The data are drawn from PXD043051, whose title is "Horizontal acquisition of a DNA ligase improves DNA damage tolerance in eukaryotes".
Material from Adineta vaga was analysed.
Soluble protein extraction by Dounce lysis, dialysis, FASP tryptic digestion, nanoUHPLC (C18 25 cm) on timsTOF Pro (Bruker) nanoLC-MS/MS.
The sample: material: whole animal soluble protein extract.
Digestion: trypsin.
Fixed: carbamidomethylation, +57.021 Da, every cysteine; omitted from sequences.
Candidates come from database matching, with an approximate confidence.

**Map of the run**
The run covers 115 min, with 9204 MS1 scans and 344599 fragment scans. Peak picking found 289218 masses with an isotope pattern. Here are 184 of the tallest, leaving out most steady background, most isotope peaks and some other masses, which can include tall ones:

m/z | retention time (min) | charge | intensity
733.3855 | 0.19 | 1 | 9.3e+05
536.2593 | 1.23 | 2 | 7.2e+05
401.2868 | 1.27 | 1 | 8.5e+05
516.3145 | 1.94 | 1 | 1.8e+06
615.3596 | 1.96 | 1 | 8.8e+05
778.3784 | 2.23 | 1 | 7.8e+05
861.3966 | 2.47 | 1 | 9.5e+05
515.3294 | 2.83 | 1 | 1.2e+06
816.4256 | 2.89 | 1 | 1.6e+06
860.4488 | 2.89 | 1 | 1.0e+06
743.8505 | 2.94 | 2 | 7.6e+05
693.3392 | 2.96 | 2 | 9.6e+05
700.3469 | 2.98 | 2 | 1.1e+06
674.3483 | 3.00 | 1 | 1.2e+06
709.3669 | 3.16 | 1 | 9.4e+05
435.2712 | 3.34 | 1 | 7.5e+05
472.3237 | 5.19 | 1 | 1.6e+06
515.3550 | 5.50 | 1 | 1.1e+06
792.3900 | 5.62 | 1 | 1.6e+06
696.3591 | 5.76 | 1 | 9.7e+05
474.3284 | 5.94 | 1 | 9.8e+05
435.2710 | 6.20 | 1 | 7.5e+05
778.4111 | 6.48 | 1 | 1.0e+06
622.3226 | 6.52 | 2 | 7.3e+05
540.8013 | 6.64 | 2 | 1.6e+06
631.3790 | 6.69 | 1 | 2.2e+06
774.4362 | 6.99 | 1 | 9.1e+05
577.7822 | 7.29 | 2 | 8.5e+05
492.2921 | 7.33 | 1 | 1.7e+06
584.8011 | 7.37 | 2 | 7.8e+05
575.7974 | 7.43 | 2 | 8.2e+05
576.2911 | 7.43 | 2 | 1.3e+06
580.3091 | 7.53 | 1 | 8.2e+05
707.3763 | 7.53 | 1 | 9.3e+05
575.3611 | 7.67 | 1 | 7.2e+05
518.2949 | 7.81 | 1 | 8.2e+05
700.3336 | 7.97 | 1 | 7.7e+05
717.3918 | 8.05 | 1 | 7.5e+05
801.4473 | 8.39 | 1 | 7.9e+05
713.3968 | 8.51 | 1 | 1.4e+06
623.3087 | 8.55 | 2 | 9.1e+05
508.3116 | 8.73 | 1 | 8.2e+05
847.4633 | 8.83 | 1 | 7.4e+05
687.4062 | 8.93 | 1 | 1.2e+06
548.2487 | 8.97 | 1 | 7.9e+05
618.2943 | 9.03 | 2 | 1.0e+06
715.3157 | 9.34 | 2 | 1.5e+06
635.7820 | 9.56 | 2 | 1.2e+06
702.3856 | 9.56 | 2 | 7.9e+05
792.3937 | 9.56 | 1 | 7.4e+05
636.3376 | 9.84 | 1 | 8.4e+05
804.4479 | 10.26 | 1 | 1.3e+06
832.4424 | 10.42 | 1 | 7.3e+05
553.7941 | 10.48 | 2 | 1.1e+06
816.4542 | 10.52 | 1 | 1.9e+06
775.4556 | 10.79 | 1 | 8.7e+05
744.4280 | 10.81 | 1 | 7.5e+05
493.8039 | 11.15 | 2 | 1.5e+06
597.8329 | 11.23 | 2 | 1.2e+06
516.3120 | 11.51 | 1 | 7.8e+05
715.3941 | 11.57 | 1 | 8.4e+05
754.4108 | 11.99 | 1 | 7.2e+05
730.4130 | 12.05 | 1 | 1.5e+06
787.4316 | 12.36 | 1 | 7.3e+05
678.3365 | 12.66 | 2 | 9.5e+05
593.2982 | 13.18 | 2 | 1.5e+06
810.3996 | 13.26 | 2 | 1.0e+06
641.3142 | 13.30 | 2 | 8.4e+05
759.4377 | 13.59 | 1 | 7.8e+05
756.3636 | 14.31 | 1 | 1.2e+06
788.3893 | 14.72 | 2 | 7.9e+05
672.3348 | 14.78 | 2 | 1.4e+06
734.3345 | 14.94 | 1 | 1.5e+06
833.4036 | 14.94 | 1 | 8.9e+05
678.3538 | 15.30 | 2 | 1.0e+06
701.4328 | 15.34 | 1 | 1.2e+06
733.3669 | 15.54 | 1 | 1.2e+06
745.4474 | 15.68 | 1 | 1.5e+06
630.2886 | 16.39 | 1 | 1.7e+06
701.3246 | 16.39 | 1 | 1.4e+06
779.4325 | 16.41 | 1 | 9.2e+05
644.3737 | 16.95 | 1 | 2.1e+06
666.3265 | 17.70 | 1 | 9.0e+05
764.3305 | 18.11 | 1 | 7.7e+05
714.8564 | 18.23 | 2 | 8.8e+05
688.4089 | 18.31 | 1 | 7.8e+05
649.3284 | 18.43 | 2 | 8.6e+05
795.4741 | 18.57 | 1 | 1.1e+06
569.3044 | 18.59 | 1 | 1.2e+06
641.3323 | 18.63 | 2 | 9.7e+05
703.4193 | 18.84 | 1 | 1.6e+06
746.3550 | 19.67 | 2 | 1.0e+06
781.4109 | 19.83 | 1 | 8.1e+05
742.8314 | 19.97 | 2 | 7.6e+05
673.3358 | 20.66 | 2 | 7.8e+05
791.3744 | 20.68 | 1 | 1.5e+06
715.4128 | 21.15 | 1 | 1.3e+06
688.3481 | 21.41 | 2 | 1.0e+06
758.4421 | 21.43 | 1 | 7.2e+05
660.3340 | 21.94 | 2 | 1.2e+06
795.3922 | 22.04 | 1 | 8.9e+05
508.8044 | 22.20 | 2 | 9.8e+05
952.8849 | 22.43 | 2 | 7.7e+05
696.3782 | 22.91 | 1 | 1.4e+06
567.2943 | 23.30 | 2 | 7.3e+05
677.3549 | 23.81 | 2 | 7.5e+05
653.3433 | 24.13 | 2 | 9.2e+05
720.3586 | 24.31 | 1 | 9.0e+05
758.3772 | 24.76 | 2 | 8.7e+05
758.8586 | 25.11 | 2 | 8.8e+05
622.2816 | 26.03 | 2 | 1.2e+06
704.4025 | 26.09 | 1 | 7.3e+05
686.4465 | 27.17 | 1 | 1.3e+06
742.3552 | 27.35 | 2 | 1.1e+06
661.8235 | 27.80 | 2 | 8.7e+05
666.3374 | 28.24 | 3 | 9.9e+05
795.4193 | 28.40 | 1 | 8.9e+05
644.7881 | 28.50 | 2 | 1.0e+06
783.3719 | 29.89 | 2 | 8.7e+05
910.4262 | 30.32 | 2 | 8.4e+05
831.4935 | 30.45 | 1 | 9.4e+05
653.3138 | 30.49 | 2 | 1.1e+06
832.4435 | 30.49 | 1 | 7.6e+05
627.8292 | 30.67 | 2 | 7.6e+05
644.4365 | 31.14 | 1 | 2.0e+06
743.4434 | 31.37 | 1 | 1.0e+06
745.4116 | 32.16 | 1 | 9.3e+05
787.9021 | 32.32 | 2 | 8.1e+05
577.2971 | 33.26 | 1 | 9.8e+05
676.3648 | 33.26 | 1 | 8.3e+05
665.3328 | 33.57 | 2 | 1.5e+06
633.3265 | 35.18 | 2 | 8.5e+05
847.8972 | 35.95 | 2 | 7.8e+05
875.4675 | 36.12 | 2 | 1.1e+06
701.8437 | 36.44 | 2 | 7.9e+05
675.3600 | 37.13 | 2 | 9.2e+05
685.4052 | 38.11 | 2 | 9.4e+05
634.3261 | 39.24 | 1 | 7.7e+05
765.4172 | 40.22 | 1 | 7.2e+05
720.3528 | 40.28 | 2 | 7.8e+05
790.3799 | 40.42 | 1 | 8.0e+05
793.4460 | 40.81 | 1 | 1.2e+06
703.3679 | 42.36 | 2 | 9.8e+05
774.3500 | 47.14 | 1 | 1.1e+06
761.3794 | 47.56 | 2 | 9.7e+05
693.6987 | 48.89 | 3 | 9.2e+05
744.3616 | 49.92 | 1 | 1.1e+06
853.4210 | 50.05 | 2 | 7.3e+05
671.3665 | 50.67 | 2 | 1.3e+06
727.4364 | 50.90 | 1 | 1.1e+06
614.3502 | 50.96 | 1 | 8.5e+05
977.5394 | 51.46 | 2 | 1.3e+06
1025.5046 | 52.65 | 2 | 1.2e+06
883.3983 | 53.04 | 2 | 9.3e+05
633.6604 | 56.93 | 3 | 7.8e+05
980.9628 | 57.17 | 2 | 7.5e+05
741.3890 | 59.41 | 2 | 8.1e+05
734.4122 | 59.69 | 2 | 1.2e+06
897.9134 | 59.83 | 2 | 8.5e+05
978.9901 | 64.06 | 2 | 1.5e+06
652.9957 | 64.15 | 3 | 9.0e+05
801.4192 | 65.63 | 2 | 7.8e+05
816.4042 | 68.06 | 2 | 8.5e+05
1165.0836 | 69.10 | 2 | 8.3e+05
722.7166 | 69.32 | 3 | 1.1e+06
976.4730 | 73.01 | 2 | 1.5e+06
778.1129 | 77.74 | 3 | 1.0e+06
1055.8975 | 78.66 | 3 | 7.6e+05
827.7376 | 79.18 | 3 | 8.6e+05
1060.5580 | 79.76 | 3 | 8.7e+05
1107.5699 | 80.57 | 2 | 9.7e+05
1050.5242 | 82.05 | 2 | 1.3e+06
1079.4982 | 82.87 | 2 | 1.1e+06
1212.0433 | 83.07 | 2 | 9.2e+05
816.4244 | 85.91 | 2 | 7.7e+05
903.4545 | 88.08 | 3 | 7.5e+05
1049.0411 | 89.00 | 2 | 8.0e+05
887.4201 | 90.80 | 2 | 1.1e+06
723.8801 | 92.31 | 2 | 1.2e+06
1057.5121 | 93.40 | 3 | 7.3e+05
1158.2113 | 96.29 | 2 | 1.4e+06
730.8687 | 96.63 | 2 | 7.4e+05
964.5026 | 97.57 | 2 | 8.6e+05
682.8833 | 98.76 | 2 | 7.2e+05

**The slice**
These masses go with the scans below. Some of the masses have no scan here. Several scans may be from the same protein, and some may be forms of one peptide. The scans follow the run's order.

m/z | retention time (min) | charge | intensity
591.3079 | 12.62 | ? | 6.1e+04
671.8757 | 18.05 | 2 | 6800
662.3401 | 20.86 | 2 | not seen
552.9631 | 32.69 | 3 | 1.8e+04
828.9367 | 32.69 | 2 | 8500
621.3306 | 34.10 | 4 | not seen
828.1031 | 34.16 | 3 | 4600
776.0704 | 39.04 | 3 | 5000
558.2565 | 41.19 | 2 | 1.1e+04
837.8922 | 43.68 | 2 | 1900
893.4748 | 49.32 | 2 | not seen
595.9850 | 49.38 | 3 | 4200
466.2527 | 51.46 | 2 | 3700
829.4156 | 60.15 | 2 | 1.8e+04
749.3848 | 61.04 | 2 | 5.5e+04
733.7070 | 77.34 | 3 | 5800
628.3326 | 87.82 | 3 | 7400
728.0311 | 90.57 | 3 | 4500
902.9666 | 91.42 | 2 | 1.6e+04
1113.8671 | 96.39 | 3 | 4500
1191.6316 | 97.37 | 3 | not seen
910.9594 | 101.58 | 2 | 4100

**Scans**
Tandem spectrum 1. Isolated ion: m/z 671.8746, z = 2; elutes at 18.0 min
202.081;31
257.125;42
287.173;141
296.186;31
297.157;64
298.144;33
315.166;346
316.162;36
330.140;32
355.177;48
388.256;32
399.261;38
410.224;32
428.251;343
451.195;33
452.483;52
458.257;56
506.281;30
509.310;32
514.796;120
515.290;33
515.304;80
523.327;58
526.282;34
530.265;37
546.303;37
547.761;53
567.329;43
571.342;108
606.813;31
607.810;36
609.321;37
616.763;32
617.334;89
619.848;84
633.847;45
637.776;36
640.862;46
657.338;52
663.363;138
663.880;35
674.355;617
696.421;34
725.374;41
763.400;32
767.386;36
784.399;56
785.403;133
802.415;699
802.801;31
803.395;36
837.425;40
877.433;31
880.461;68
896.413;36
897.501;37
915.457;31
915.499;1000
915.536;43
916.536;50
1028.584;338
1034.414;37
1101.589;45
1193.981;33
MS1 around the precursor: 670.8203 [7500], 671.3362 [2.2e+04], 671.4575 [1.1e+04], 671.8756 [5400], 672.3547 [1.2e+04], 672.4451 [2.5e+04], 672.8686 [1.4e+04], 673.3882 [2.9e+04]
Peptide call: NSLIIQGAENKR
Est. probability: 99%
Other contenders: none
Protein: Dynein axonemal heavy chain 7 (EDS130_LOCUS5955, A0A813U8H9, Adineta ricciae)
What each peak is:
y(8)	915.499
y(7)	802.415
y(6)	674.355
b(3)	315.166
b(4)	428.251
y(9)	1028.584
a(3)	287.173
precursor-NH3++	663.363
y(7)-NH3	785.403
y(9)++	514.796
y(10)++	571.342
y(5)	617.334
b(3)-H2O	297.157
b(5)-H2O	523.327
y(7)-H2O	784.399
y(8)++	458.257
y(6)-NH3	657.338
internal QGA	257.125
y(4)	546.303
y(8)-H2O	897.501
b(3)-NH3	298.144
b(2)	202.081
y(9)-NH3++	506.281

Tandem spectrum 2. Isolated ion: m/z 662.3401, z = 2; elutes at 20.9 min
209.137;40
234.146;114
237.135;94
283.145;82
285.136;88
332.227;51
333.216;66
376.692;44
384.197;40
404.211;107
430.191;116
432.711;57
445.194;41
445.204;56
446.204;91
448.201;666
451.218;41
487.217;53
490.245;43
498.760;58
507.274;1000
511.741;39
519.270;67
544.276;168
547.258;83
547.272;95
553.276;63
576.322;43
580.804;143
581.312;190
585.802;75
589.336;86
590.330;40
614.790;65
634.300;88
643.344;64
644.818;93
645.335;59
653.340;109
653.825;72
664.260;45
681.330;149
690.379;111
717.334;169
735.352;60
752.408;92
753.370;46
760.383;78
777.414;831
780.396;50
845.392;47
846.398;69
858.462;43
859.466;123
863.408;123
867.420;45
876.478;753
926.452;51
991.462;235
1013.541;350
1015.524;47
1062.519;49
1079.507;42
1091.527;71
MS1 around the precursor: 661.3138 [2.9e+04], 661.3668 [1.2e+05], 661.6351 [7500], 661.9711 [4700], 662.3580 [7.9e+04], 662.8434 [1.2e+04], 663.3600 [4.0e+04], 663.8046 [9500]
Peptide call: YFHVSTQQVSK
Est. probability: 99%
Other contenders: none
Protein: Dynein axonemal heavy chain 7 (EDS130_LOCUS5955, A0A813U8H9, Adineta ricciae)
What each peak is:
y(9)++	507.274
y(7)	777.414
y(8)	876.478
b(3)	448.201
y(9)	1013.541
b(8)	991.462
b(6)-H2O	717.334
y(10)++	580.804
b(7)	863.408
y(8)-NH3	859.466
b(3)-H2O	430.191
y(2)	234.146
y(6)	690.379
precursor-H2O++	653.340
b(4)	547.272
internal HV	237.135
internal FH	285.136
b(5)	634.300
y(5)	589.336
a(2)	283.145
y(7)-NH3	760.383
precursor-NH3++	653.825
a(4)	519.270
y(3)	333.216
b(6)	735.352
y(9)-NH3++	498.760
internal STQQ	445.204
b(7)-H2O	845.392
y(8)-H2O	858.462

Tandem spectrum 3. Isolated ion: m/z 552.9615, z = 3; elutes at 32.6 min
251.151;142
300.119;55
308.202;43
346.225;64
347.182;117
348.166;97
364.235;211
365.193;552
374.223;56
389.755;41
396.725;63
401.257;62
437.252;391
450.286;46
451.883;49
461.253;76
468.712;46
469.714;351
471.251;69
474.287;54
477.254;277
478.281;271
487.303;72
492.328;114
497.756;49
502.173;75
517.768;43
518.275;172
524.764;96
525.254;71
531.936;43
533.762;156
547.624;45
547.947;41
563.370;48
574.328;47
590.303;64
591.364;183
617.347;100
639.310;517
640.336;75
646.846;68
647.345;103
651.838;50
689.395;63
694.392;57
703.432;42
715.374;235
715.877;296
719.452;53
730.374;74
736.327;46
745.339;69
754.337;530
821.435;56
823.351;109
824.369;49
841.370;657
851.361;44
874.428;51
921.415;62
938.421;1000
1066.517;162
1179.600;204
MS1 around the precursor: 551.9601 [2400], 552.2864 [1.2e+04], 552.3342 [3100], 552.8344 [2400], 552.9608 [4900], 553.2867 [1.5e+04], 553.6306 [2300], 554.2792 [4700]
Peptide call: NLHIIKPSDSDYVR
Est. probability: 99%
Other contenders: none
Protein: Dynein axonemal heavy chain 7 (EDS130_LOCUS5955, A0A813U8H9, Adineta ricciae)
What each peak is:
y(8)	938.421
y(7)	841.370
b(3)	365.193
y(6)	754.337
y(5)	639.310
y(3)	437.252
y(8)++	469.714
y(12)++ M+1	715.877
y(12)+++	477.254
b(4)	478.281
y(12)++	715.374
internal LHI	364.235
y(10)	1179.600
b(5)	591.364
y(9)	1066.517
y(9)++	533.762
internal LH	251.151
b(3)-H2O	347.182
internal HIIK	492.328
y(7)-H2O	823.351
y(11)++ M+1	647.345
b(3)-NH3	348.166
b(4)-NH3	461.253
y(9)-NH3++	525.254
y(11)++	646.846
y(10)++	590.303
internal PSD	300.119
b(6)	719.452
a(5)	563.370
a(4)	450.286
y(6)-H2O	736.327

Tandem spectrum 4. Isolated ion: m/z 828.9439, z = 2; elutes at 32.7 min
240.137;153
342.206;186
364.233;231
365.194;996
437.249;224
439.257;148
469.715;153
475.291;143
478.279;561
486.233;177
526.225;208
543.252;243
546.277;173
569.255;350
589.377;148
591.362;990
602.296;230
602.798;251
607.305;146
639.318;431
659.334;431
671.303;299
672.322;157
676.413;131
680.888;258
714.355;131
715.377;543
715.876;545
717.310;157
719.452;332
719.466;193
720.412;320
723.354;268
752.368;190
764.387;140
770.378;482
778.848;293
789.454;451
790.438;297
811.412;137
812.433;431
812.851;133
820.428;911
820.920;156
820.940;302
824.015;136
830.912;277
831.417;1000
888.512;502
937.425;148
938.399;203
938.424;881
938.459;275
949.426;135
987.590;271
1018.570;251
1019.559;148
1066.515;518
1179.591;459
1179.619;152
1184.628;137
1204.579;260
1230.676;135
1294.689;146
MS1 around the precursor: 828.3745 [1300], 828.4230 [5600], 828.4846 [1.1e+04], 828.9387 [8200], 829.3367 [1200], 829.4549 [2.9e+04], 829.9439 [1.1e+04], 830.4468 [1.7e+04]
The same neutral mass as scan 3, at another charge and at about the same time. Recurring here: that scan's b(6), y(3), y(5), y(8), y(8)++, y(9), y(10) and y(12)++.
Peptide call: NLHIIKPSDSDYVR
Est. probability: 99%
Other contenders: none
Protein: Dynein axonemal heavy chain 7 (EDS130_LOCUS5955, A0A813U8H9, Adineta ricciae)
What each peak is:
b(3)	365.194
b(5)	591.362
precursor-NH3++	820.428
y(8)	938.424
b(4)	478.279
y(12)++ M+1	715.876
y(12)++	715.377
y(9)	1066.515
y(10)	1179.591
y(5)	639.318
b(6)	719.452
b(9)	1018.570
internal LHI	364.233
y(3)	437.249
y(8)++	469.715
Further peaks fit a co-eluting peptide: GQNKDQVVNSIGALSK, charge 2, m/z 829.45; its peaks: y(5) 475.291, b(5) 543.252, b(7) 770.378, y(9) 888.512, y(10) 987.590, y(12) 1230.676

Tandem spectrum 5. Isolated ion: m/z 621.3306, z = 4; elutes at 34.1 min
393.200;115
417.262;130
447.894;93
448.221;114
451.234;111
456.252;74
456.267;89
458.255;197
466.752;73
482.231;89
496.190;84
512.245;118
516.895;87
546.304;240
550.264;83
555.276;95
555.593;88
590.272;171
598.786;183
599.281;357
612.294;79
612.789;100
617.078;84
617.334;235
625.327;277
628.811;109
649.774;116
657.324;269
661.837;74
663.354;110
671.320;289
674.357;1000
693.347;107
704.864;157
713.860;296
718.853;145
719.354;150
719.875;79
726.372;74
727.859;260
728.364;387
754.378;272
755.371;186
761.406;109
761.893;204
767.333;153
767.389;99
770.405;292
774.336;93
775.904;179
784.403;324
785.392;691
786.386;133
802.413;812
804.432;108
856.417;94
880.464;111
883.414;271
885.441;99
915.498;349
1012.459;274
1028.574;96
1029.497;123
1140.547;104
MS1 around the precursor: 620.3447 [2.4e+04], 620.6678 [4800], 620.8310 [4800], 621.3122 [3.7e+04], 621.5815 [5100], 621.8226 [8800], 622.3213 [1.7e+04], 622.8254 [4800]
Against scan 1, this peptide measures about 1139.56 Da heavier. The peaks in common include scan 1's y(4), y(5), y(6), y(7), y(8), y(8)++ and y(9).
Peptide call: ERPELEEEKNSLIIQGAENKR
Est. probability: 99%
Other contenders: none
Protein: Dynein axonemal heavy chain 7 (EDS130_LOCUS5955, A0A813U8H9, Adineta ricciae)
What each peak is:
y(6)	674.357
y(7)	802.413
y(7)-NH3	785.392
b(12)++ M+1	728.364
y(8)	915.498
b(13)++	784.403
b(11)++	671.320
b(5)	625.327
b(8)	1012.459
b(6)	754.378
b(7)	883.414
y(6)-NH3	657.324
b(12)++	727.859
y(4)	546.304
y(5)	617.334
y(8)++	458.255
b(12)-NH3++	719.354
b(12)-H2O++	718.853
y(3)	417.262
b(4)	512.245
y(7)-NH3++	393.200
y(12)-NH3++	663.354
b(9)	1140.547
y(9)	1028.574
precursor-NH3++++	617.078
a(6)	726.372

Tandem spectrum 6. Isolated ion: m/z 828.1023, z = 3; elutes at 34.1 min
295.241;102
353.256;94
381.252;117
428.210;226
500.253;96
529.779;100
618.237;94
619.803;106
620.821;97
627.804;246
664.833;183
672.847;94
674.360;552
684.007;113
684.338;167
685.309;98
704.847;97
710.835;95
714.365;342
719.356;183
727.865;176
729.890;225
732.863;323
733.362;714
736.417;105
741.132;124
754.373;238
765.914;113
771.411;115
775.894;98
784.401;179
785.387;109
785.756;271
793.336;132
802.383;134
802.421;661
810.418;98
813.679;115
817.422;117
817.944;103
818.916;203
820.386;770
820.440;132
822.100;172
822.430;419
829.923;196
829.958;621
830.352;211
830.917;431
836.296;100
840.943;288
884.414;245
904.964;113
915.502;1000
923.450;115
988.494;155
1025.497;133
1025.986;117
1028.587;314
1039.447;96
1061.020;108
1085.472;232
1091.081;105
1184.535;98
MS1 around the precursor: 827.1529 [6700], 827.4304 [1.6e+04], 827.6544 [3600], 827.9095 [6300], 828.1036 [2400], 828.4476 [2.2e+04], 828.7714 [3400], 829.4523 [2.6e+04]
Same neutral mass as scan 5, at another charge and at about the same time. Shared peaks include that scan's b(6), b(12)++, b(13)++, y(6), y(7), y(8) and y(9).
Peptide call: ERPELEEEKNSLIIQGAENKR
Est. probability: 90%
Other contenders: none
Protein: Dynein axonemal heavy chain 7 (EDS130_LOCUS5955, A0A813U8H9, Adineta ricciae)
What each peak is:
y(8)	915.502
y(7)	802.421
y(6)	674.360
precursor-NH3+++	822.430
y(9)	1028.587
b(14)++	840.943
b(10)++	627.804
b(6)	754.373
b(12)-NH3++	719.356
b(13)++	784.401
b(12)++	727.865
precursor-H2O+++	822.100
b(15)++	904.964
y(7)-NH3	785.387
b(13)-NH3++	775.894

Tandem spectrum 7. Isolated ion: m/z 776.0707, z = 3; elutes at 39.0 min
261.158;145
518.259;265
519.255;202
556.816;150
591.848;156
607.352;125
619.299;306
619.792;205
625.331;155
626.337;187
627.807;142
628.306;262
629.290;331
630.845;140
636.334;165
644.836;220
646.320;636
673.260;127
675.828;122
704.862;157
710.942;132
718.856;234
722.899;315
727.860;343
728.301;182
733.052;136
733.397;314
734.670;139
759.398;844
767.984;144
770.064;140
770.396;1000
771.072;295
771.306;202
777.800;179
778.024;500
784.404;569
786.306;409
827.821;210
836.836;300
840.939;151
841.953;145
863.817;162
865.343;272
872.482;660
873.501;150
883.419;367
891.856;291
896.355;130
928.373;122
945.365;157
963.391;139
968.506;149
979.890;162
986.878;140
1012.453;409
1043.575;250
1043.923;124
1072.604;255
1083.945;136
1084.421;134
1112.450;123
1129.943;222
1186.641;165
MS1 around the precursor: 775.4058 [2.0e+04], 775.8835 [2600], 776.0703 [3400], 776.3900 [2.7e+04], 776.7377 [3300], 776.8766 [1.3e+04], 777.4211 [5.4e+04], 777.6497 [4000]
Relative to scan 6, this peptide measures about 156.09 Da lighter. The peaks in common include scan 6's b(10)++, b(12)++, b(13)++ and b(14)++. Shifted by that mass: that scan's y(6) to 518.259 (y(5) here), y(7) to 646.320 (y(6) here), y(8) to 759.398 (y(7) here), y(9) to 872.482 (y(8) here).
Peptide call: ERPELEEEKNSLIIQGAENK
Est. probability: 99%
Other contenders: none
Protein: Dynein axonemal heavy chain 7 (EDS130_LOCUS5955, A0A813U8H9, Adineta ricciae)
What each peak is:
precursor-NH3+++	770.396
y(7)	759.398
y(8)	872.482
y(6)	646.320
b(13)++	784.404
b(8)	1012.453
b(7)	883.419
b(12)++	727.860
y(6)-NH3	629.290
b(10)-NH3++	619.299
y(5)	518.259
y(6)-H2O	628.306
y(10)	1072.604
b(12)-H2O++	718.856
y(11)	1186.641
b(5)	625.331
b(14)++	840.939
y(2)	261.158
b(10)++	627.807
precursor-H2O+++	770.064
y(19)+++	733.052

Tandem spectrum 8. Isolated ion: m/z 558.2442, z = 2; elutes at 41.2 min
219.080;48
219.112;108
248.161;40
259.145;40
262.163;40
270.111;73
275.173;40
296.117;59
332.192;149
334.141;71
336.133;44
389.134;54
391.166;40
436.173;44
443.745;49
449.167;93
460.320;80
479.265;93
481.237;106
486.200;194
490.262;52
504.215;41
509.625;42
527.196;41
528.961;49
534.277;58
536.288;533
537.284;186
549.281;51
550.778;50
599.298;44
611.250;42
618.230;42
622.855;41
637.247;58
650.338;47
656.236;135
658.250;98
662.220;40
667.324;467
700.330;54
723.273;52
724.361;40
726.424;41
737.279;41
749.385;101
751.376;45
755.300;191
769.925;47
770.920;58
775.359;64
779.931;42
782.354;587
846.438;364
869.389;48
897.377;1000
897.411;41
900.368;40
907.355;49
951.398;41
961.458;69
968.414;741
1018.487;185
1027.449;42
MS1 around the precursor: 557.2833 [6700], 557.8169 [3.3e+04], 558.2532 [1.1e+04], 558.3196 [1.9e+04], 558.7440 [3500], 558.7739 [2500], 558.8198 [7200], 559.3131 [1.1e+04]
Peptide call: FADDMGFGGAK
Est. probability: 99%
Other contenders: none
Protein: Dynein axonemal heavy chain 7 (EDS130_LOCUS5955, A0A813U8H9, Adineta ricciae)
What each peak is:
y(9)	897.377
y(10)	968.414
y(8)	782.354
y(6)	536.288
y(7)	667.324
y(4)	332.192
b(2)	219.112
y(5)	479.265
b(4)	449.167
b(3)	334.141
y(10)-NH3	951.398
y(3)	275.173

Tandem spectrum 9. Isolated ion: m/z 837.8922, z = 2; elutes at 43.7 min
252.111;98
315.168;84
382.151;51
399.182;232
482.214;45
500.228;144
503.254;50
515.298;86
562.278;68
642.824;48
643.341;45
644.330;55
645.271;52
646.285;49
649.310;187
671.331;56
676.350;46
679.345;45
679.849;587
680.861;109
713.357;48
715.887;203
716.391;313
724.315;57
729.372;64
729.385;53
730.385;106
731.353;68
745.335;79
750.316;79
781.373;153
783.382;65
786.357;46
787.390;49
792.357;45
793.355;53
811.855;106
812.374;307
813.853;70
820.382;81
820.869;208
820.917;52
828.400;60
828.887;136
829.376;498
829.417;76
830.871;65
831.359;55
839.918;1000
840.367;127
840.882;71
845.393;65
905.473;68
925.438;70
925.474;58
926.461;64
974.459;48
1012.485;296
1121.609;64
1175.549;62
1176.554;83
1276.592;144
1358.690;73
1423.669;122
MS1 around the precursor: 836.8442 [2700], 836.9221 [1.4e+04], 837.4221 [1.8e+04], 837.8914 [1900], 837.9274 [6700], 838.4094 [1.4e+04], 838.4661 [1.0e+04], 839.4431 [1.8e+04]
Peptide call: NHFTYSLYSNICR
Est. probability: 99%
Other contenders: none
Protein: Dynein axonemal heavy chain 7 (EDS130_LOCUS5955, A0A813U8H9, Adineta ricciae)
What each peak is:
precursor-NH3++	829.376
y(6)	812.374
y(8)	1012.485
b(3)	399.182
y(5)	649.310
y(10)	1276.592
b(4)	500.228
precursor-H2O++	828.887
y(11)	1423.669
b(2)	252.111
internal SNI	315.168
y(9) M+1	1176.554
b(6)	750.316
y(4)	562.278
b(7)-H2O	845.393
y(9)	1175.549
y(7)	925.474
b(5)-H2O	645.271
b(3)-NH3	382.151
b(4)-H2O	482.214

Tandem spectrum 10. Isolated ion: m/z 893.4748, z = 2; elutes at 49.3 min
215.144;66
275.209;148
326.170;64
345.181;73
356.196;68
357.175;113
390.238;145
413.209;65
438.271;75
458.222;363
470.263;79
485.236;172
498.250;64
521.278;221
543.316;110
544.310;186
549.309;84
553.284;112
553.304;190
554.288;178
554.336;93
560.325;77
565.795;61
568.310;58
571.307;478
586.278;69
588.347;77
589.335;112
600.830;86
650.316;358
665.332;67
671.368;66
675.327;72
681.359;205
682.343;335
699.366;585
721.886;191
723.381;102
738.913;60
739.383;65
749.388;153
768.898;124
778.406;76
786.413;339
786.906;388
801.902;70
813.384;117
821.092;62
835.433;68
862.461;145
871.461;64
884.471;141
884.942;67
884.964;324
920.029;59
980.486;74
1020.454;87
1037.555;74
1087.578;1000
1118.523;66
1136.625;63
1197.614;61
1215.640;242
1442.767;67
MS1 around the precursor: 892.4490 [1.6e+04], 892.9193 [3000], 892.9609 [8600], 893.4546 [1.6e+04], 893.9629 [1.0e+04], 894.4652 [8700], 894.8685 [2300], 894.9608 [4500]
Peptide call: TLENLQPQLVEMDKK
Est. probability: 99%
Other contenders: none
Protein: Dynein axonemal heavy chain 7 (EDS130_LOCUS5955, A0A813U8H9, Adineta ricciae)
What each peak is:
y(9)	1087.578
b(6)	699.366
b(5)	571.307
b(4)	458.222
y(5)	650.316
y(13)++	786.413
b(6)-NH3	682.343
precursor-NH3++	884.964
y(10)	1215.640
y(4)	521.278
b(6)-H2O	681.359
y(12)++	721.886
b(5)-H2O	553.304
b(5)-NH3	554.288
internal ENLQ	485.236
y(6)	749.388
y(2)	275.209
y(3)	390.238
y(7)	862.461
precursor-H2O++	884.471
internal LEN	357.175
a(5)	543.316
internal LENL	470.263
b(7)-H2O	778.406
internal PQLV	438.271
b(9)	1037.555
y(12)	1442.767
a(6)	671.368
b(3)-H2O	326.170
b(10)	1136.625
y(10)-H2O	1197.614

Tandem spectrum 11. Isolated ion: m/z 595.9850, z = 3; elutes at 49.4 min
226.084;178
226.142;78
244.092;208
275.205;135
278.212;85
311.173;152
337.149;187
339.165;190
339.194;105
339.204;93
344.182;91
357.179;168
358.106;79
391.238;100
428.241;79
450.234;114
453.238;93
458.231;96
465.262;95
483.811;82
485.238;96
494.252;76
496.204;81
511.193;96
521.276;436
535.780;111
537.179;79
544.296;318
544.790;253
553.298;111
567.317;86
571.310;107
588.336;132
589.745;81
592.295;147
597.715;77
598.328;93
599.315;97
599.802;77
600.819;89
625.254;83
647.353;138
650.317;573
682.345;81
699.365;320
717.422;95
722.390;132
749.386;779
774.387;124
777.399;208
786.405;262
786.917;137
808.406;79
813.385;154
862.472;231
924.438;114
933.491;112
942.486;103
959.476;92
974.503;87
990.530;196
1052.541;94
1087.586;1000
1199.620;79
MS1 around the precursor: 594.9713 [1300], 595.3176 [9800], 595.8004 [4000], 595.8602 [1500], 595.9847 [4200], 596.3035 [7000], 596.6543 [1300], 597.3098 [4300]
Same neutral mass as scan 10, in a different charge state and at about the same time. Shared peaks include that scan's b(6), y(2), y(4), y(5), y(6), y(7), y(9) and y(13)++.
Peptide call: TLENLQPQLVEMDKK
Est. probability: 99%
Other contenders: none
Protein: Dynein axonemal heavy chain 7 (EDS130_LOCUS5955, A0A813U8H9, Adineta ricciae)
What each peak is:
y(9)	1087.586
y(6)	749.386
y(5)	650.317
y(4)	521.276
b(6)	699.365
y(9)++	544.296
y(13)++	786.405
y(7)	862.472
internal EN	244.092
y(13)-H2O++	777.399
y(8)	990.530
internal LEN-H2O	339.165
internal EN-H2O	226.084
internal LEN	357.179
y(2)	275.205
y(9)-NH3++	535.780
b(5)-H2O	553.298
b(5)	571.310
y(10)-H2O++	599.315
internal ENLQ	485.238
internal LQP	339.204
b(3)	344.182
internal PQLVE	567.317
b(6)-NH3	682.345

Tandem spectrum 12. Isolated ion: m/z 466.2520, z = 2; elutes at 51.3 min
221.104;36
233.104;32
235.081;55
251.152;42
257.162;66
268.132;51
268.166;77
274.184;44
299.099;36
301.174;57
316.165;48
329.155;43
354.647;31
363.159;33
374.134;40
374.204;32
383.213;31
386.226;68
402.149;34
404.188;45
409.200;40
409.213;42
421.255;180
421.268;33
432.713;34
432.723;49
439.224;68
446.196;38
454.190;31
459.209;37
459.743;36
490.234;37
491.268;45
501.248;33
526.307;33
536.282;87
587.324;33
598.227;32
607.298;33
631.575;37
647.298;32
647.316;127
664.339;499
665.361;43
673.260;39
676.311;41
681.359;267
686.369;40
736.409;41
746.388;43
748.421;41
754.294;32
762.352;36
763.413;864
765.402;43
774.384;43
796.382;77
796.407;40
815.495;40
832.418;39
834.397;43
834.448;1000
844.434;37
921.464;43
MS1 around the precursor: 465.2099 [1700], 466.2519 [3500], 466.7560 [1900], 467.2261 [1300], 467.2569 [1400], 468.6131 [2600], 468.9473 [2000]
Peptide call: PAVQDFVR
Est. probability: 99%
Other contenders: none
Protein: Dynein axonemal heavy chain 7 (EDS130_LOCUS5955, A0A813U8H9, Adineta ricciae)
What each peak is:
y(7)	834.448
y(6)	763.413
y(5)	664.339
y(3)	421.255
y(5)-NH3	647.316
y(4)	536.282
b(3)	268.166
y(2)-NH3	257.162
y(2)	274.184
y(6)-NH3	746.388
y(7)-NH3++	409.213

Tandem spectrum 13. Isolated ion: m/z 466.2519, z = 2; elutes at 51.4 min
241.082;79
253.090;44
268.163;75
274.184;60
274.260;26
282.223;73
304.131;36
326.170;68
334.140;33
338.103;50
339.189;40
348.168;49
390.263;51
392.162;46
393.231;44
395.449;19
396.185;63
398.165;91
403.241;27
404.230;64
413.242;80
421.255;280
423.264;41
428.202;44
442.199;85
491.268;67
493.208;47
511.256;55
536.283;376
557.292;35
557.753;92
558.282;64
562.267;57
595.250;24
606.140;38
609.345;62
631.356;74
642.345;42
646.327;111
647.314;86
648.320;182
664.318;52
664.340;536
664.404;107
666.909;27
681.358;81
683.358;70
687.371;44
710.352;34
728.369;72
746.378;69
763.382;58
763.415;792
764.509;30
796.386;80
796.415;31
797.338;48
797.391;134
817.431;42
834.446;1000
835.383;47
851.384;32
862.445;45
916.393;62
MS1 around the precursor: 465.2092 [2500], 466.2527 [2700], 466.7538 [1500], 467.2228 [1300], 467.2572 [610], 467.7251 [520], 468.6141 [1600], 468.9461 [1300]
The same precursor as scan 12 and at about the same time. Recurring here: that scan's b(3), y(2), y(3), y(4), y(5), y(6) and y(7).
Peptide call: PAVQDFVR
Est. probability: 99%
Other contenders: none
Protein: Dynein axonemal heavy chain 7 (EDS130_LOCUS5955, A0A813U8H9, Adineta ricciae)
What each peak is:
y(7)	834.446
y(6)	763.415
y(5)	664.340
y(4)	536.283
y(3)	421.255
y(5)-H2O	646.327
y(5)-NH3	647.314
b(3)	268.163
y(6)-NH3	746.378
y(3)-NH3	404.230
y(2)	274.184
b(5)	511.256
y(7)-NH3	817.431

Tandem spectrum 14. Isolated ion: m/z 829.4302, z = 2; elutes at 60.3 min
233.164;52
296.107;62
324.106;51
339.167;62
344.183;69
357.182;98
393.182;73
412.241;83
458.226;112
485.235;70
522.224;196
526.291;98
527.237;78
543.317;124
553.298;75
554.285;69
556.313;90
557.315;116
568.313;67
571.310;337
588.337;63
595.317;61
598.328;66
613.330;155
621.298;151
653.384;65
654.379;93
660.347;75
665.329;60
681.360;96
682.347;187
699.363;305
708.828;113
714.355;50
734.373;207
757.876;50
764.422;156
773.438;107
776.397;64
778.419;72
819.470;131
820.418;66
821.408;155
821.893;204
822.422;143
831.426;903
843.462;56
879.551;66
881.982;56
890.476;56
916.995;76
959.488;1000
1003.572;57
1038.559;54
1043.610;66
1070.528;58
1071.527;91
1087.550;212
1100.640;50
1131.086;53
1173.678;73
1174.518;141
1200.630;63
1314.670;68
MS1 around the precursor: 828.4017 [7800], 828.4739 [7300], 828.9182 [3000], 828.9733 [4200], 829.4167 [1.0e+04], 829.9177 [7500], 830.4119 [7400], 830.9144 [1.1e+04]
Against scan 11, this peptide measures about 128.09 Da lighter. Shared peaks include scan 11's b(3), b(5) and b(6). Moved by the same mass: that scan's y(4) to 393.182 (y(3) here), y(5) to 522.224 (y(4) here), y(6) to 621.298 (y(5) here), y(7) to 734.373 (y(6) here), y(9) to 959.488 (y(8) here).
Peptide call: TLENLQPQLVEMDK
Est. probability: 99%
Other contenders: none
Protein: Dynein axonemal heavy chain 7 (EDS130_LOCUS5955, A0A813U8H9, Adineta ricciae)
What each peak is:
y(8)	959.488
b(5)	571.310
b(6)	699.363
y(9)	1087.550
y(6)	734.373
y(4)	522.224
b(6)-NH3	682.347
y(5)	621.298
a(5)	543.317
b(4)	458.226
b(6)-H2O	681.360
b(5)-H2O	553.298
y(3)	393.182
b(7)-H2O	778.419
internal ENLQ	485.235
b(3)	344.183
b(5)-NH3	554.285
y(11)	1314.670
precursor-H2O++	820.418
y(10)	1200.630
y(9)-NH3	1070.528
Further peaks fit a co-eluting peptide: KPWAGILLYGPPGTGK, charge 2, m/z 827.97; its peaks: y(6) 556.313, y(7) 613.330, b(6) 653.384, y(8) 776.397, b(8) 879.551

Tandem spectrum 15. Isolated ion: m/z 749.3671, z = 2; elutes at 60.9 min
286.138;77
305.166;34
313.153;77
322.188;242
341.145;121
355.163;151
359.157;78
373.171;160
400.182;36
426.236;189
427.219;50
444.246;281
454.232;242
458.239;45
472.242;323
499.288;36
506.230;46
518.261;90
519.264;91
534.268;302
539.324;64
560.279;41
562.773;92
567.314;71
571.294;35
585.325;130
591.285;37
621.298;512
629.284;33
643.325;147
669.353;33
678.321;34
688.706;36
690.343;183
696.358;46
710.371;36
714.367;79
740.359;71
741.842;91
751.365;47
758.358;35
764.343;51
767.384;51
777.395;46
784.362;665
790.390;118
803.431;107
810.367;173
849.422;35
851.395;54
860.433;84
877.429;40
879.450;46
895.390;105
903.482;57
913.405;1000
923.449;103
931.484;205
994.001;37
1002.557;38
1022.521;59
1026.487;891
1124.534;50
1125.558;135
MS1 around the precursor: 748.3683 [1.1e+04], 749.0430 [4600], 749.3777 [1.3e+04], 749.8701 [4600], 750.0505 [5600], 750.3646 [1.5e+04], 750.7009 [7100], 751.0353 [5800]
Peptide call: LGDSVIEYSPDFR
Est. probability: 99%
Other contenders: none
Protein: Dynein axonemal heavy chain 7 (EDS130_LOCUS5955, A0A813U8H9, Adineta ricciae)
What each peak is:
y(7)	913.405
y(8)	1026.487
y(6)	784.362
y(5)	621.298
b(5)	472.242
y(4)	534.268
a(5)	444.246
y(2)	322.188
b(5)-H2O	454.232
b(4)	373.171
b(4)-H2O	355.163
y(9)	1125.558
b(6)	585.325
y(7)-H2O	895.390
b(7)	714.367
internal GDSV	359.157
b(3)	286.138
b(6)-H2O	567.314
precursor-H2O++	740.359
b(7)-H2O	696.358
b(8)	877.429

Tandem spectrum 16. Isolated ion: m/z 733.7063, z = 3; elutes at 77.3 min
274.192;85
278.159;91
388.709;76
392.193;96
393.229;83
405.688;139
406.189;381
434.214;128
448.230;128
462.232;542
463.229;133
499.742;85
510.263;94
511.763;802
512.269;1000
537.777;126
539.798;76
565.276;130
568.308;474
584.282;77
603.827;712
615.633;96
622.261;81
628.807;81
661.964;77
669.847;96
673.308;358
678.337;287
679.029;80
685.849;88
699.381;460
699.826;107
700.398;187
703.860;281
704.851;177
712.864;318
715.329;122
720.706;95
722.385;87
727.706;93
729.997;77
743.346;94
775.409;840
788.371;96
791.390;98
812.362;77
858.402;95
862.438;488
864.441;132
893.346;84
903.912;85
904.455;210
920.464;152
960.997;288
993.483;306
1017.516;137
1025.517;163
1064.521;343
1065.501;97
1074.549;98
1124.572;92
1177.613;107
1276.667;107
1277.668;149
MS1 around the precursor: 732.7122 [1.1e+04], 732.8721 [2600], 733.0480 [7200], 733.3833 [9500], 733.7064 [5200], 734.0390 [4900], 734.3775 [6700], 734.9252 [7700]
Peptide call: CRDQLHIVLAMSPIGDAFR
Est. probability: 99%
Other contenders: none
Protein: Dynein axonemal heavy chain 7 (EDS130_LOCUS5955, A0A813U8H9, Adineta ricciae)
What each peak is:
b(8)++ M+1	512.269
y(7)	775.409
b(8)++	511.763
b(10)++	603.827
b(7)++	462.232
y(8)	862.438
b(9)++	568.308
b(5)	673.308
y(10)	1064.521
b(12)++	712.864
y(9)	993.483
b(12)-H2O++	703.860
y(12) M+1	1277.668
b(6)++	405.688
y(5)	565.276
y(11)	1177.613
y(12)	1276.667
precursor-H2O+++	727.706
y(3)	393.229

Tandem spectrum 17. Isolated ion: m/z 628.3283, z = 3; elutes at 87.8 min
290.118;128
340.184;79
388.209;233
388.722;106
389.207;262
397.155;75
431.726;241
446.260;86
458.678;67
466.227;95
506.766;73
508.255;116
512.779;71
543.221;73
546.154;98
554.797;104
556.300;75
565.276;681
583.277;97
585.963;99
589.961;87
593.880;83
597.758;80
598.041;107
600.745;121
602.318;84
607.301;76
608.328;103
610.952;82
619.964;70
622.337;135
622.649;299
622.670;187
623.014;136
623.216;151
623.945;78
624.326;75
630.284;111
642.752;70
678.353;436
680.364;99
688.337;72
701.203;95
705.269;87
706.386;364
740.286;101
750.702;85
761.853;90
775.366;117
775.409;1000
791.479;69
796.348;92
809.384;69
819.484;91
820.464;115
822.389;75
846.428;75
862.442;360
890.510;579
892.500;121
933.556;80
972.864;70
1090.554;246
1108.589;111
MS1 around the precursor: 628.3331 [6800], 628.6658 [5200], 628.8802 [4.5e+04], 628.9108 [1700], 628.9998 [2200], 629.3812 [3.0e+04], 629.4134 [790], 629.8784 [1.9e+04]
Relative to scan 16, the neutral mass is about 316.13 Da lighter. The peaks in common include that scan's y(5), y(7) and y(8). Moved by the same mass, divided by the ion's charge: scan 16's b(12)++ to 554.797 (b(10)++ here).
Peptide call: DQLHIVLAMSPIGDAFR
Est. probability: 90%
Other contenders: none
Protein: Dynein axonemal heavy chain 7 (EDS130_LOCUS5955, A0A813U8H9, Adineta ricciae)
What each peak is:
y(7)	775.409
y(5)	565.276
b(8)	890.510
y(6)	678.353
b(6)	706.386
y(8)	862.442
precursor-NH3+++	622.649
b(10)-H2O	1090.554
y(8)++	431.726
y(7)++	388.209
precursor-H2O+++ M+1	622.670
precursor-H2O+++	622.337
internal AMS	290.118
y(4)	508.255
y(15)++	820.464
b(10)	1108.589
b(10)++	554.797
b(7)	819.484
b(16)-NH3++	846.428
a(7)	791.479

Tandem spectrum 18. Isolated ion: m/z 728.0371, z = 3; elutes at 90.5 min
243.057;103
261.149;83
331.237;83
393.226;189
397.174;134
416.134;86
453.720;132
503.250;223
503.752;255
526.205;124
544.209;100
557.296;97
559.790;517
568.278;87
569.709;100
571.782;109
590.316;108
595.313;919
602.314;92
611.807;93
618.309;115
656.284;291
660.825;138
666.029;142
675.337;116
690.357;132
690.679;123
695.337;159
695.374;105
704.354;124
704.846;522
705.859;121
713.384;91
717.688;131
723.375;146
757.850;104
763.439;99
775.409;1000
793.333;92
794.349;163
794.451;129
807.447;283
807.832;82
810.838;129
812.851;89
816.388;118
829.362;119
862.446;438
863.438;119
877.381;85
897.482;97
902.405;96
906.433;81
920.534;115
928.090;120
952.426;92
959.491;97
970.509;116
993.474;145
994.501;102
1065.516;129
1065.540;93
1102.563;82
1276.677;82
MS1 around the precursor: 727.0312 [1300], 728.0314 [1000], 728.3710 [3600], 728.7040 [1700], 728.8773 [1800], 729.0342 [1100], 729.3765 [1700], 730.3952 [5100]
Against scan 16, the neutral mass is about 17.01 Da lighter. The peaks in common include that scan's y(3), y(7), y(8), y(9) and y(12). Moved by the same mass, divided by the ion's charge: that scan's b(6)++ to 397.174, b(7)++ to 453.720, b(8)++ to 503.250, b(10)++ to 595.313, b(12)++ to 704.354.
Peptide call: CRDQ[Ammonia-loss]LHIVLAMSPIGDAFR
Est. probability: 70%
Other contenders: none
Protein: Dynein axonemal heavy chain 7 (EDS130_LOCUS5955, A0A813U8H9, Adineta ricciae), if the peptide is right
What each peak is:
y(7)	775.409
b(10)++	595.313
b(9)++	559.790
y(8)	862.446
b(5)	656.284
b(8)++ M+1	503.752
b(8)++	503.250
y(3)	393.226
b(12)-H2O++	695.337
y(9)	993.474
b(11)++	660.825
b(6)++	397.174
b(7)++	453.720
b(12)++	704.354
y(13)++	695.374
b(6)	793.333
y(12)	1276.677
b(7)	906.433

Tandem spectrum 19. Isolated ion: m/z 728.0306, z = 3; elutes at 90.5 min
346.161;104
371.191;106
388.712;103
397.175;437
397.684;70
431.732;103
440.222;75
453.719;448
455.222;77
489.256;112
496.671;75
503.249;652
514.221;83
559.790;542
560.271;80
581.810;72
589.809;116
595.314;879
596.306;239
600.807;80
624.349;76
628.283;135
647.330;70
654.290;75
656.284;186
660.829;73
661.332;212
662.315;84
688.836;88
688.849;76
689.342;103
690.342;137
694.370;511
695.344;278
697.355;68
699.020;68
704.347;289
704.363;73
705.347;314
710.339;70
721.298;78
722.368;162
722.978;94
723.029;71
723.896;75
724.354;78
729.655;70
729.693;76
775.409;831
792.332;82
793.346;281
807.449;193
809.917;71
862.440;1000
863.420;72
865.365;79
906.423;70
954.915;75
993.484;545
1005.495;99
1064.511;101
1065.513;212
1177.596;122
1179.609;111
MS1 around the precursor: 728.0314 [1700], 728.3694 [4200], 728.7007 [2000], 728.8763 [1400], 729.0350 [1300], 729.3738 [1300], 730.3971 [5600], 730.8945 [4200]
Peptide call: CRDQ[Ammonia-loss]LHIVLAMSPIGDAFR
Est. probability: 35%
Other contenders: none
Protein: Dynein axonemal heavy chain 7 (EDS130_LOCUS5955, A0A813U8H9, Adineta ricciae), if the peptide is right
What each peak is:
y(8)	862.440
b(10)++	595.314
y(7)	775.409
b(8)++	503.249
y(9)	993.484
b(9)++	559.790
b(7)++	453.719
b(6)++	397.175
b(12)++	704.347
b(6)	793.346
b(12)-H2O++	695.344
y(6)-NH3	661.332
b(5)	656.284
precursor-NH3+++	722.368
a(5)	628.283
y(11)	1177.596
y(8)++	431.732
y(10)	1064.511
b(8)	1005.495
b(11)++	660.829
b(7)	906.423

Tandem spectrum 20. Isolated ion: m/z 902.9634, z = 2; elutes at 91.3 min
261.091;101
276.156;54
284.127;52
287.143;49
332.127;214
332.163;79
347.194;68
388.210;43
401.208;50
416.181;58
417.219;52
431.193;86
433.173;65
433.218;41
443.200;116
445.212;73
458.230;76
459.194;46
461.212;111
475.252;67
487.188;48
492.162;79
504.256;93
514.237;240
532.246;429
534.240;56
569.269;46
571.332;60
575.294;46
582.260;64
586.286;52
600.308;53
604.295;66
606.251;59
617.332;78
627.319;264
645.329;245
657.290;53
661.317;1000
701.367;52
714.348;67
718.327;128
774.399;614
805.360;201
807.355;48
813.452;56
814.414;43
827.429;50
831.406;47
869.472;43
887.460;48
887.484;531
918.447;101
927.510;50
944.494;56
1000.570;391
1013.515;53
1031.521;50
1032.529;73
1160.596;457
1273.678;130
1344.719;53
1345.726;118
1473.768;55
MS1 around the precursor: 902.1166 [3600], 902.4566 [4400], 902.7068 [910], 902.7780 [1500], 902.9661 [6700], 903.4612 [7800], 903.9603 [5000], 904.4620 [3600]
Peptide call: TVMEAICILLGEQAEK
Est. probability: 99%
Other contenders: none
Protein: Dynein axonemal heavy chain 7 (EDS130_LOCUS5955, A0A813U8H9, Adineta ricciae)
What each peak is:
y(6)	661.317
y(7)	774.399
y(8)	887.484
y(10)	1160.596
b(5)	532.246
y(9)	1000.570
b(6)-H2O	627.319
b(6)	645.329
b(5)-H2O	514.237
internal MEA	332.127
b(7)	805.360
y(11)	1273.678
b(4)-H2O	443.200
b(4)	461.212
b(8)	918.447
internal ME	261.091
b(3)	332.163
a(6)	617.332
y(4)-NH3	458.230
internal MEAI	445.212
y(3)	347.194
y(4)	475.252
y(5)	604.295
y(13)	1473.768
y(2)	276.156
y(12)	1344.719
b(9)-H2O	1013.515
y(5)-H2O	586.286
b(9)	1031.521
y(8)-H2O	869.472

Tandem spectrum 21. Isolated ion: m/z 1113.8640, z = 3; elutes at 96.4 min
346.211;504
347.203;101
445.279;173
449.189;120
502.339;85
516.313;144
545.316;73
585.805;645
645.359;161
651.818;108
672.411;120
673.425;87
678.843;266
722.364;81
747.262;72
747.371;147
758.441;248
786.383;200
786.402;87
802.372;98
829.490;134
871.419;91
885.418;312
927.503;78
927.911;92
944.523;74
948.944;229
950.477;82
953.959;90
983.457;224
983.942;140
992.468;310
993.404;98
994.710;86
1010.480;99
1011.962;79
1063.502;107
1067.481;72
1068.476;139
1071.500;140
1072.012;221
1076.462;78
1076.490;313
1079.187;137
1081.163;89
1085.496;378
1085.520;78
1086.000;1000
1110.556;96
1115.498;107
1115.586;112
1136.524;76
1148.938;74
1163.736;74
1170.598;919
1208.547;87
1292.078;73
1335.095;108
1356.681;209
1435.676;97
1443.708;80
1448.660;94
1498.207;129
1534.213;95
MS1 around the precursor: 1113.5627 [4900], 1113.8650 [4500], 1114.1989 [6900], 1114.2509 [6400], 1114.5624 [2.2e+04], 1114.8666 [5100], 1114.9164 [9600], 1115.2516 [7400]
Peptide call: KFPSLVNCCTIDWFQSWPEDALEAVAQK
Est. probability: 99%
Other contenders: none
Protein: Dynein axonemal heavy chain 7 (EDS130_LOCUS5955, A0A813U8H9, Adineta ricciae)
What each peak is:
y(11)	1170.598
y(11)++	585.805
y(3)	346.211
b(17)++	1085.496
b(17)-H2O++	1076.490
b(16)++	992.468
y(12)++	678.843
y(7)	758.441
b(15)++	948.944
b(16)-H2O++	983.457
y(12)	1356.681
y(14)++	786.383
y(4)	445.279
y(6)	645.359
y(5)	516.313
b(16)-NH3++	983.942
y(8)	829.490
b(6)	672.411
b(11)-H2O++	651.818
y(17)++	1010.480
b(13)-H2O++	802.372
b(12)	1435.676
y(13)++	722.364
y(13)	1443.708
y(9)	944.523

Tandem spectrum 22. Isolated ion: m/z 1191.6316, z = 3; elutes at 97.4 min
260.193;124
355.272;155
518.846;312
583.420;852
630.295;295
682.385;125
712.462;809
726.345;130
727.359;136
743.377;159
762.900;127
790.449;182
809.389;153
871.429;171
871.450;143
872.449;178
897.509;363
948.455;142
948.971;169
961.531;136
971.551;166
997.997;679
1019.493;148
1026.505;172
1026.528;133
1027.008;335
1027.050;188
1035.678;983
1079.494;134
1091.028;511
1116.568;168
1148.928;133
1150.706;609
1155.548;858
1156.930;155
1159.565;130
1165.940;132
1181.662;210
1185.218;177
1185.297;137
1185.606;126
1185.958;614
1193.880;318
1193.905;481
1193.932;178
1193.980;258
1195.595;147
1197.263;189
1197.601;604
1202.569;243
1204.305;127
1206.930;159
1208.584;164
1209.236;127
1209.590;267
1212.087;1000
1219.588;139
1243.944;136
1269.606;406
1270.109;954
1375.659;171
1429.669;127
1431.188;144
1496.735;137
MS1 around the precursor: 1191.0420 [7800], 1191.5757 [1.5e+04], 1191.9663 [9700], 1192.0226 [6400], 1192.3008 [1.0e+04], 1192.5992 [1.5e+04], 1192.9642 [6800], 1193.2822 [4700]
Peptide call: VLE[Methyl]NCIQFGHPVLMENVGEEIDPLLEPLLLK
Est. probability: 35%
Other contenders: none
Protein: Dynein axonemal heavy chain 7 (EDS130_LOCUS5955, A0A813U8H9, Adineta ricciae), if the peptide is right
What each peak is:
b(21)++	1212.087
y(9)	1035.678
b(22)++ M+1	1270.109
b(20)++	1155.548
y(5)	583.420
y(6)	712.462
b(17)++	997.997
precursor-NH3+++	1185.958
y(10)	1150.706
b(19)++	1091.028
b(22)++	1269.606
b(18)++ M+1	1027.008
b(5)	630.295
b(18)++	1026.505
b(7)	871.429
b(6)	743.377
y(3)-H2O	355.272
b(16)++	948.455
b(6)-NH3	726.345
precursor-H2O+++	1185.606
y(2)	260.193

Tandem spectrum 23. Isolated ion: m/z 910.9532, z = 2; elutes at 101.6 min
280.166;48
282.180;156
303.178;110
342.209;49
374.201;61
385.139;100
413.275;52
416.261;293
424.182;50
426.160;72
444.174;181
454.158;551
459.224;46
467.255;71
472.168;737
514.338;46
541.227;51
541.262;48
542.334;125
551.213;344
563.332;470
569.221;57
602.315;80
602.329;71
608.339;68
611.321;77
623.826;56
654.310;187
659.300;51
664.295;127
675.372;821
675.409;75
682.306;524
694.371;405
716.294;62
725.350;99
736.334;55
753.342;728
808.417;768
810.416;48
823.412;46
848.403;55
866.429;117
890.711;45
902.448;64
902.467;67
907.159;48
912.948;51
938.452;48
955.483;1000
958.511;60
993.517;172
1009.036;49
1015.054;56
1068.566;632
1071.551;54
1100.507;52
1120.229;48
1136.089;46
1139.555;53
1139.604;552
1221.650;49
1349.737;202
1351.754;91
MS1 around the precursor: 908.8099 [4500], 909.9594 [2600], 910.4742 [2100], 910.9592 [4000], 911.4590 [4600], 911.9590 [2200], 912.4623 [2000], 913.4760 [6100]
Peptide call: [Gln->pyro-Glu]-QTDGSPLALFNMFIQR
Est. probability: 99%
Other contenders: none
Protein: Dynein axonemal heavy chain 7 (EDS130_LOCUS5955, A0A813U8H9, Adineta ricciae)
What each peak is:
y(7)	955.483
y(11)++	675.372
y(6)	808.417
b(5)	472.168
b(8)	753.342
y(8)	1068.566
y(9)	1139.604
b(5)-H2O	454.158
b(7)	682.306
y(4)	563.332
y(5)	694.371
b(6)-H2O	551.213
y(3)	416.261
y(11)	1349.737
a(7)	654.310
a(5)	444.174
internal PLA	282.180
b(7)-H2O	664.295
internal PLALF	542.334
b(9)	866.429
y(2)	303.178
b(4)	385.139
a(8)	725.350
precursor-NH3++	902.448
b(6)	569.221
a(6)	541.227
y(7)-NH3	938.452

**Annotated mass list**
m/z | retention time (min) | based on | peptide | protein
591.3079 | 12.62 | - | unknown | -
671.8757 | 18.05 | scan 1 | NSLIIQGAENKR | Dynein axonemal heavy chain 7 (A0A813U8H9)
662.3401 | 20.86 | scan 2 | YFHVSTQQVSK | Dynein axonemal heavy chain 7 (A0A813U8H9)
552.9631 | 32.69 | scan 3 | NLHIIKPSDSDYVR | Dynein axonemal heavy chain 7 (A0A813U8H9)
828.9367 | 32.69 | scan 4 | NLHIIKPSDSDYVR | Dynein axonemal heavy chain 7 (A0A813U8H9)
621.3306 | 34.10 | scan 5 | ERPELEEEKNSLIIQGAENKR | Dynein axonemal heavy chain 7 (A0A813U8H9)
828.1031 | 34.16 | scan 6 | ERPELEEEKNSLIIQGAENKR | Dynein axonemal heavy chain 7 (A0A813U8H9)
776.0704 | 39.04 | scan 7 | ERPELEEEKNSLIIQGAENK | Dynein axonemal heavy chain 7 (A0A813U8H9)
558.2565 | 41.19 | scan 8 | FADDMGFGGAK | Dynein axonemal heavy chain 7 (A0A813U8H9)
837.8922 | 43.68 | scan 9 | NHFTYSLYSNICR | Dynein axonemal heavy chain 7 (A0A813U8H9)
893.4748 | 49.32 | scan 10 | TLENLQPQLVEMDKK | Dynein axonemal heavy chain 7 (A0A813U8H9)
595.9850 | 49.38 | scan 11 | TLENLQPQLVEMDKK | Dynein axonemal heavy chain 7 (A0A813U8H9)
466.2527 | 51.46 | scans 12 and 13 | PAVQDFVR | Dynein axonemal heavy chain 7 (A0A813U8H9)
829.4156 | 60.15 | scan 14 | TLENLQPQLVEMDK | Dynein axonemal heavy chain 7 (A0A813U8H9)
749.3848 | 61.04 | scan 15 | LGDSVIEYSPDFR | Dynein axonemal heavy chain 7 (A0A813U8H9)
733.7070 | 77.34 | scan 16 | CRDQLHIVLAMSPIGDAFR | Dynein axonemal heavy chain 7 (A0A813U8H9)
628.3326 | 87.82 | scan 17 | DQLHIVLAMSPIGDAFR | Dynein axonemal heavy chain 7 (A0A813U8H9)
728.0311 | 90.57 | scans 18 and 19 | CRDQ[Ammonia-loss]LHIVLAMSPIGDAFR (uncertain) | Dynein axonemal heavy chain 7 (A0A813U8H9), if the peptide is right
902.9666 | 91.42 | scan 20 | TVMEAICILLGEQAEK | Dynein axonemal heavy chain 7 (A0A813U8H9)
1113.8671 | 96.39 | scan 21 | KFPSLVNCCTIDWFQSWPEDALEAVAQK | Dynein axonemal heavy chain 7 (A0A813U8H9)
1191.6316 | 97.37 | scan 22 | VLE[Methyl]NCIQFGHPVLMENVGEEIDPLLEPLLLK (only a guess) | Dynein axonemal heavy chain 7 (A0A813U8H9), if the peptide is right
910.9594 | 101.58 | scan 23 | [Gln->pyro-Glu]-QTDGSPLALFNMFIQR | Dynein axonemal heavy chain 7 (A0A813U8H9)

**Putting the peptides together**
- Scans 1, 2, 3, 4, 5, 6, 7, 8, 9, 10, 11, 12, 13, 14, 15, 16, 17, 20, 21 and 23: 16 peptides of Dynein axonemal heavy chain 7 (EDS130_LOCUS5955, A0A813U8H9, Adineta ricciae). These scans cover residues 2459-2493, 2498-2525, 2546-2556, 2618-2632, 2716-2731, 3018-3031, 3075-3087, 3131-3151, 3269-3281, 3404-3411 and 3456-3466 of its 4363 residues. Scans 18, 19 and 22 may belong here too.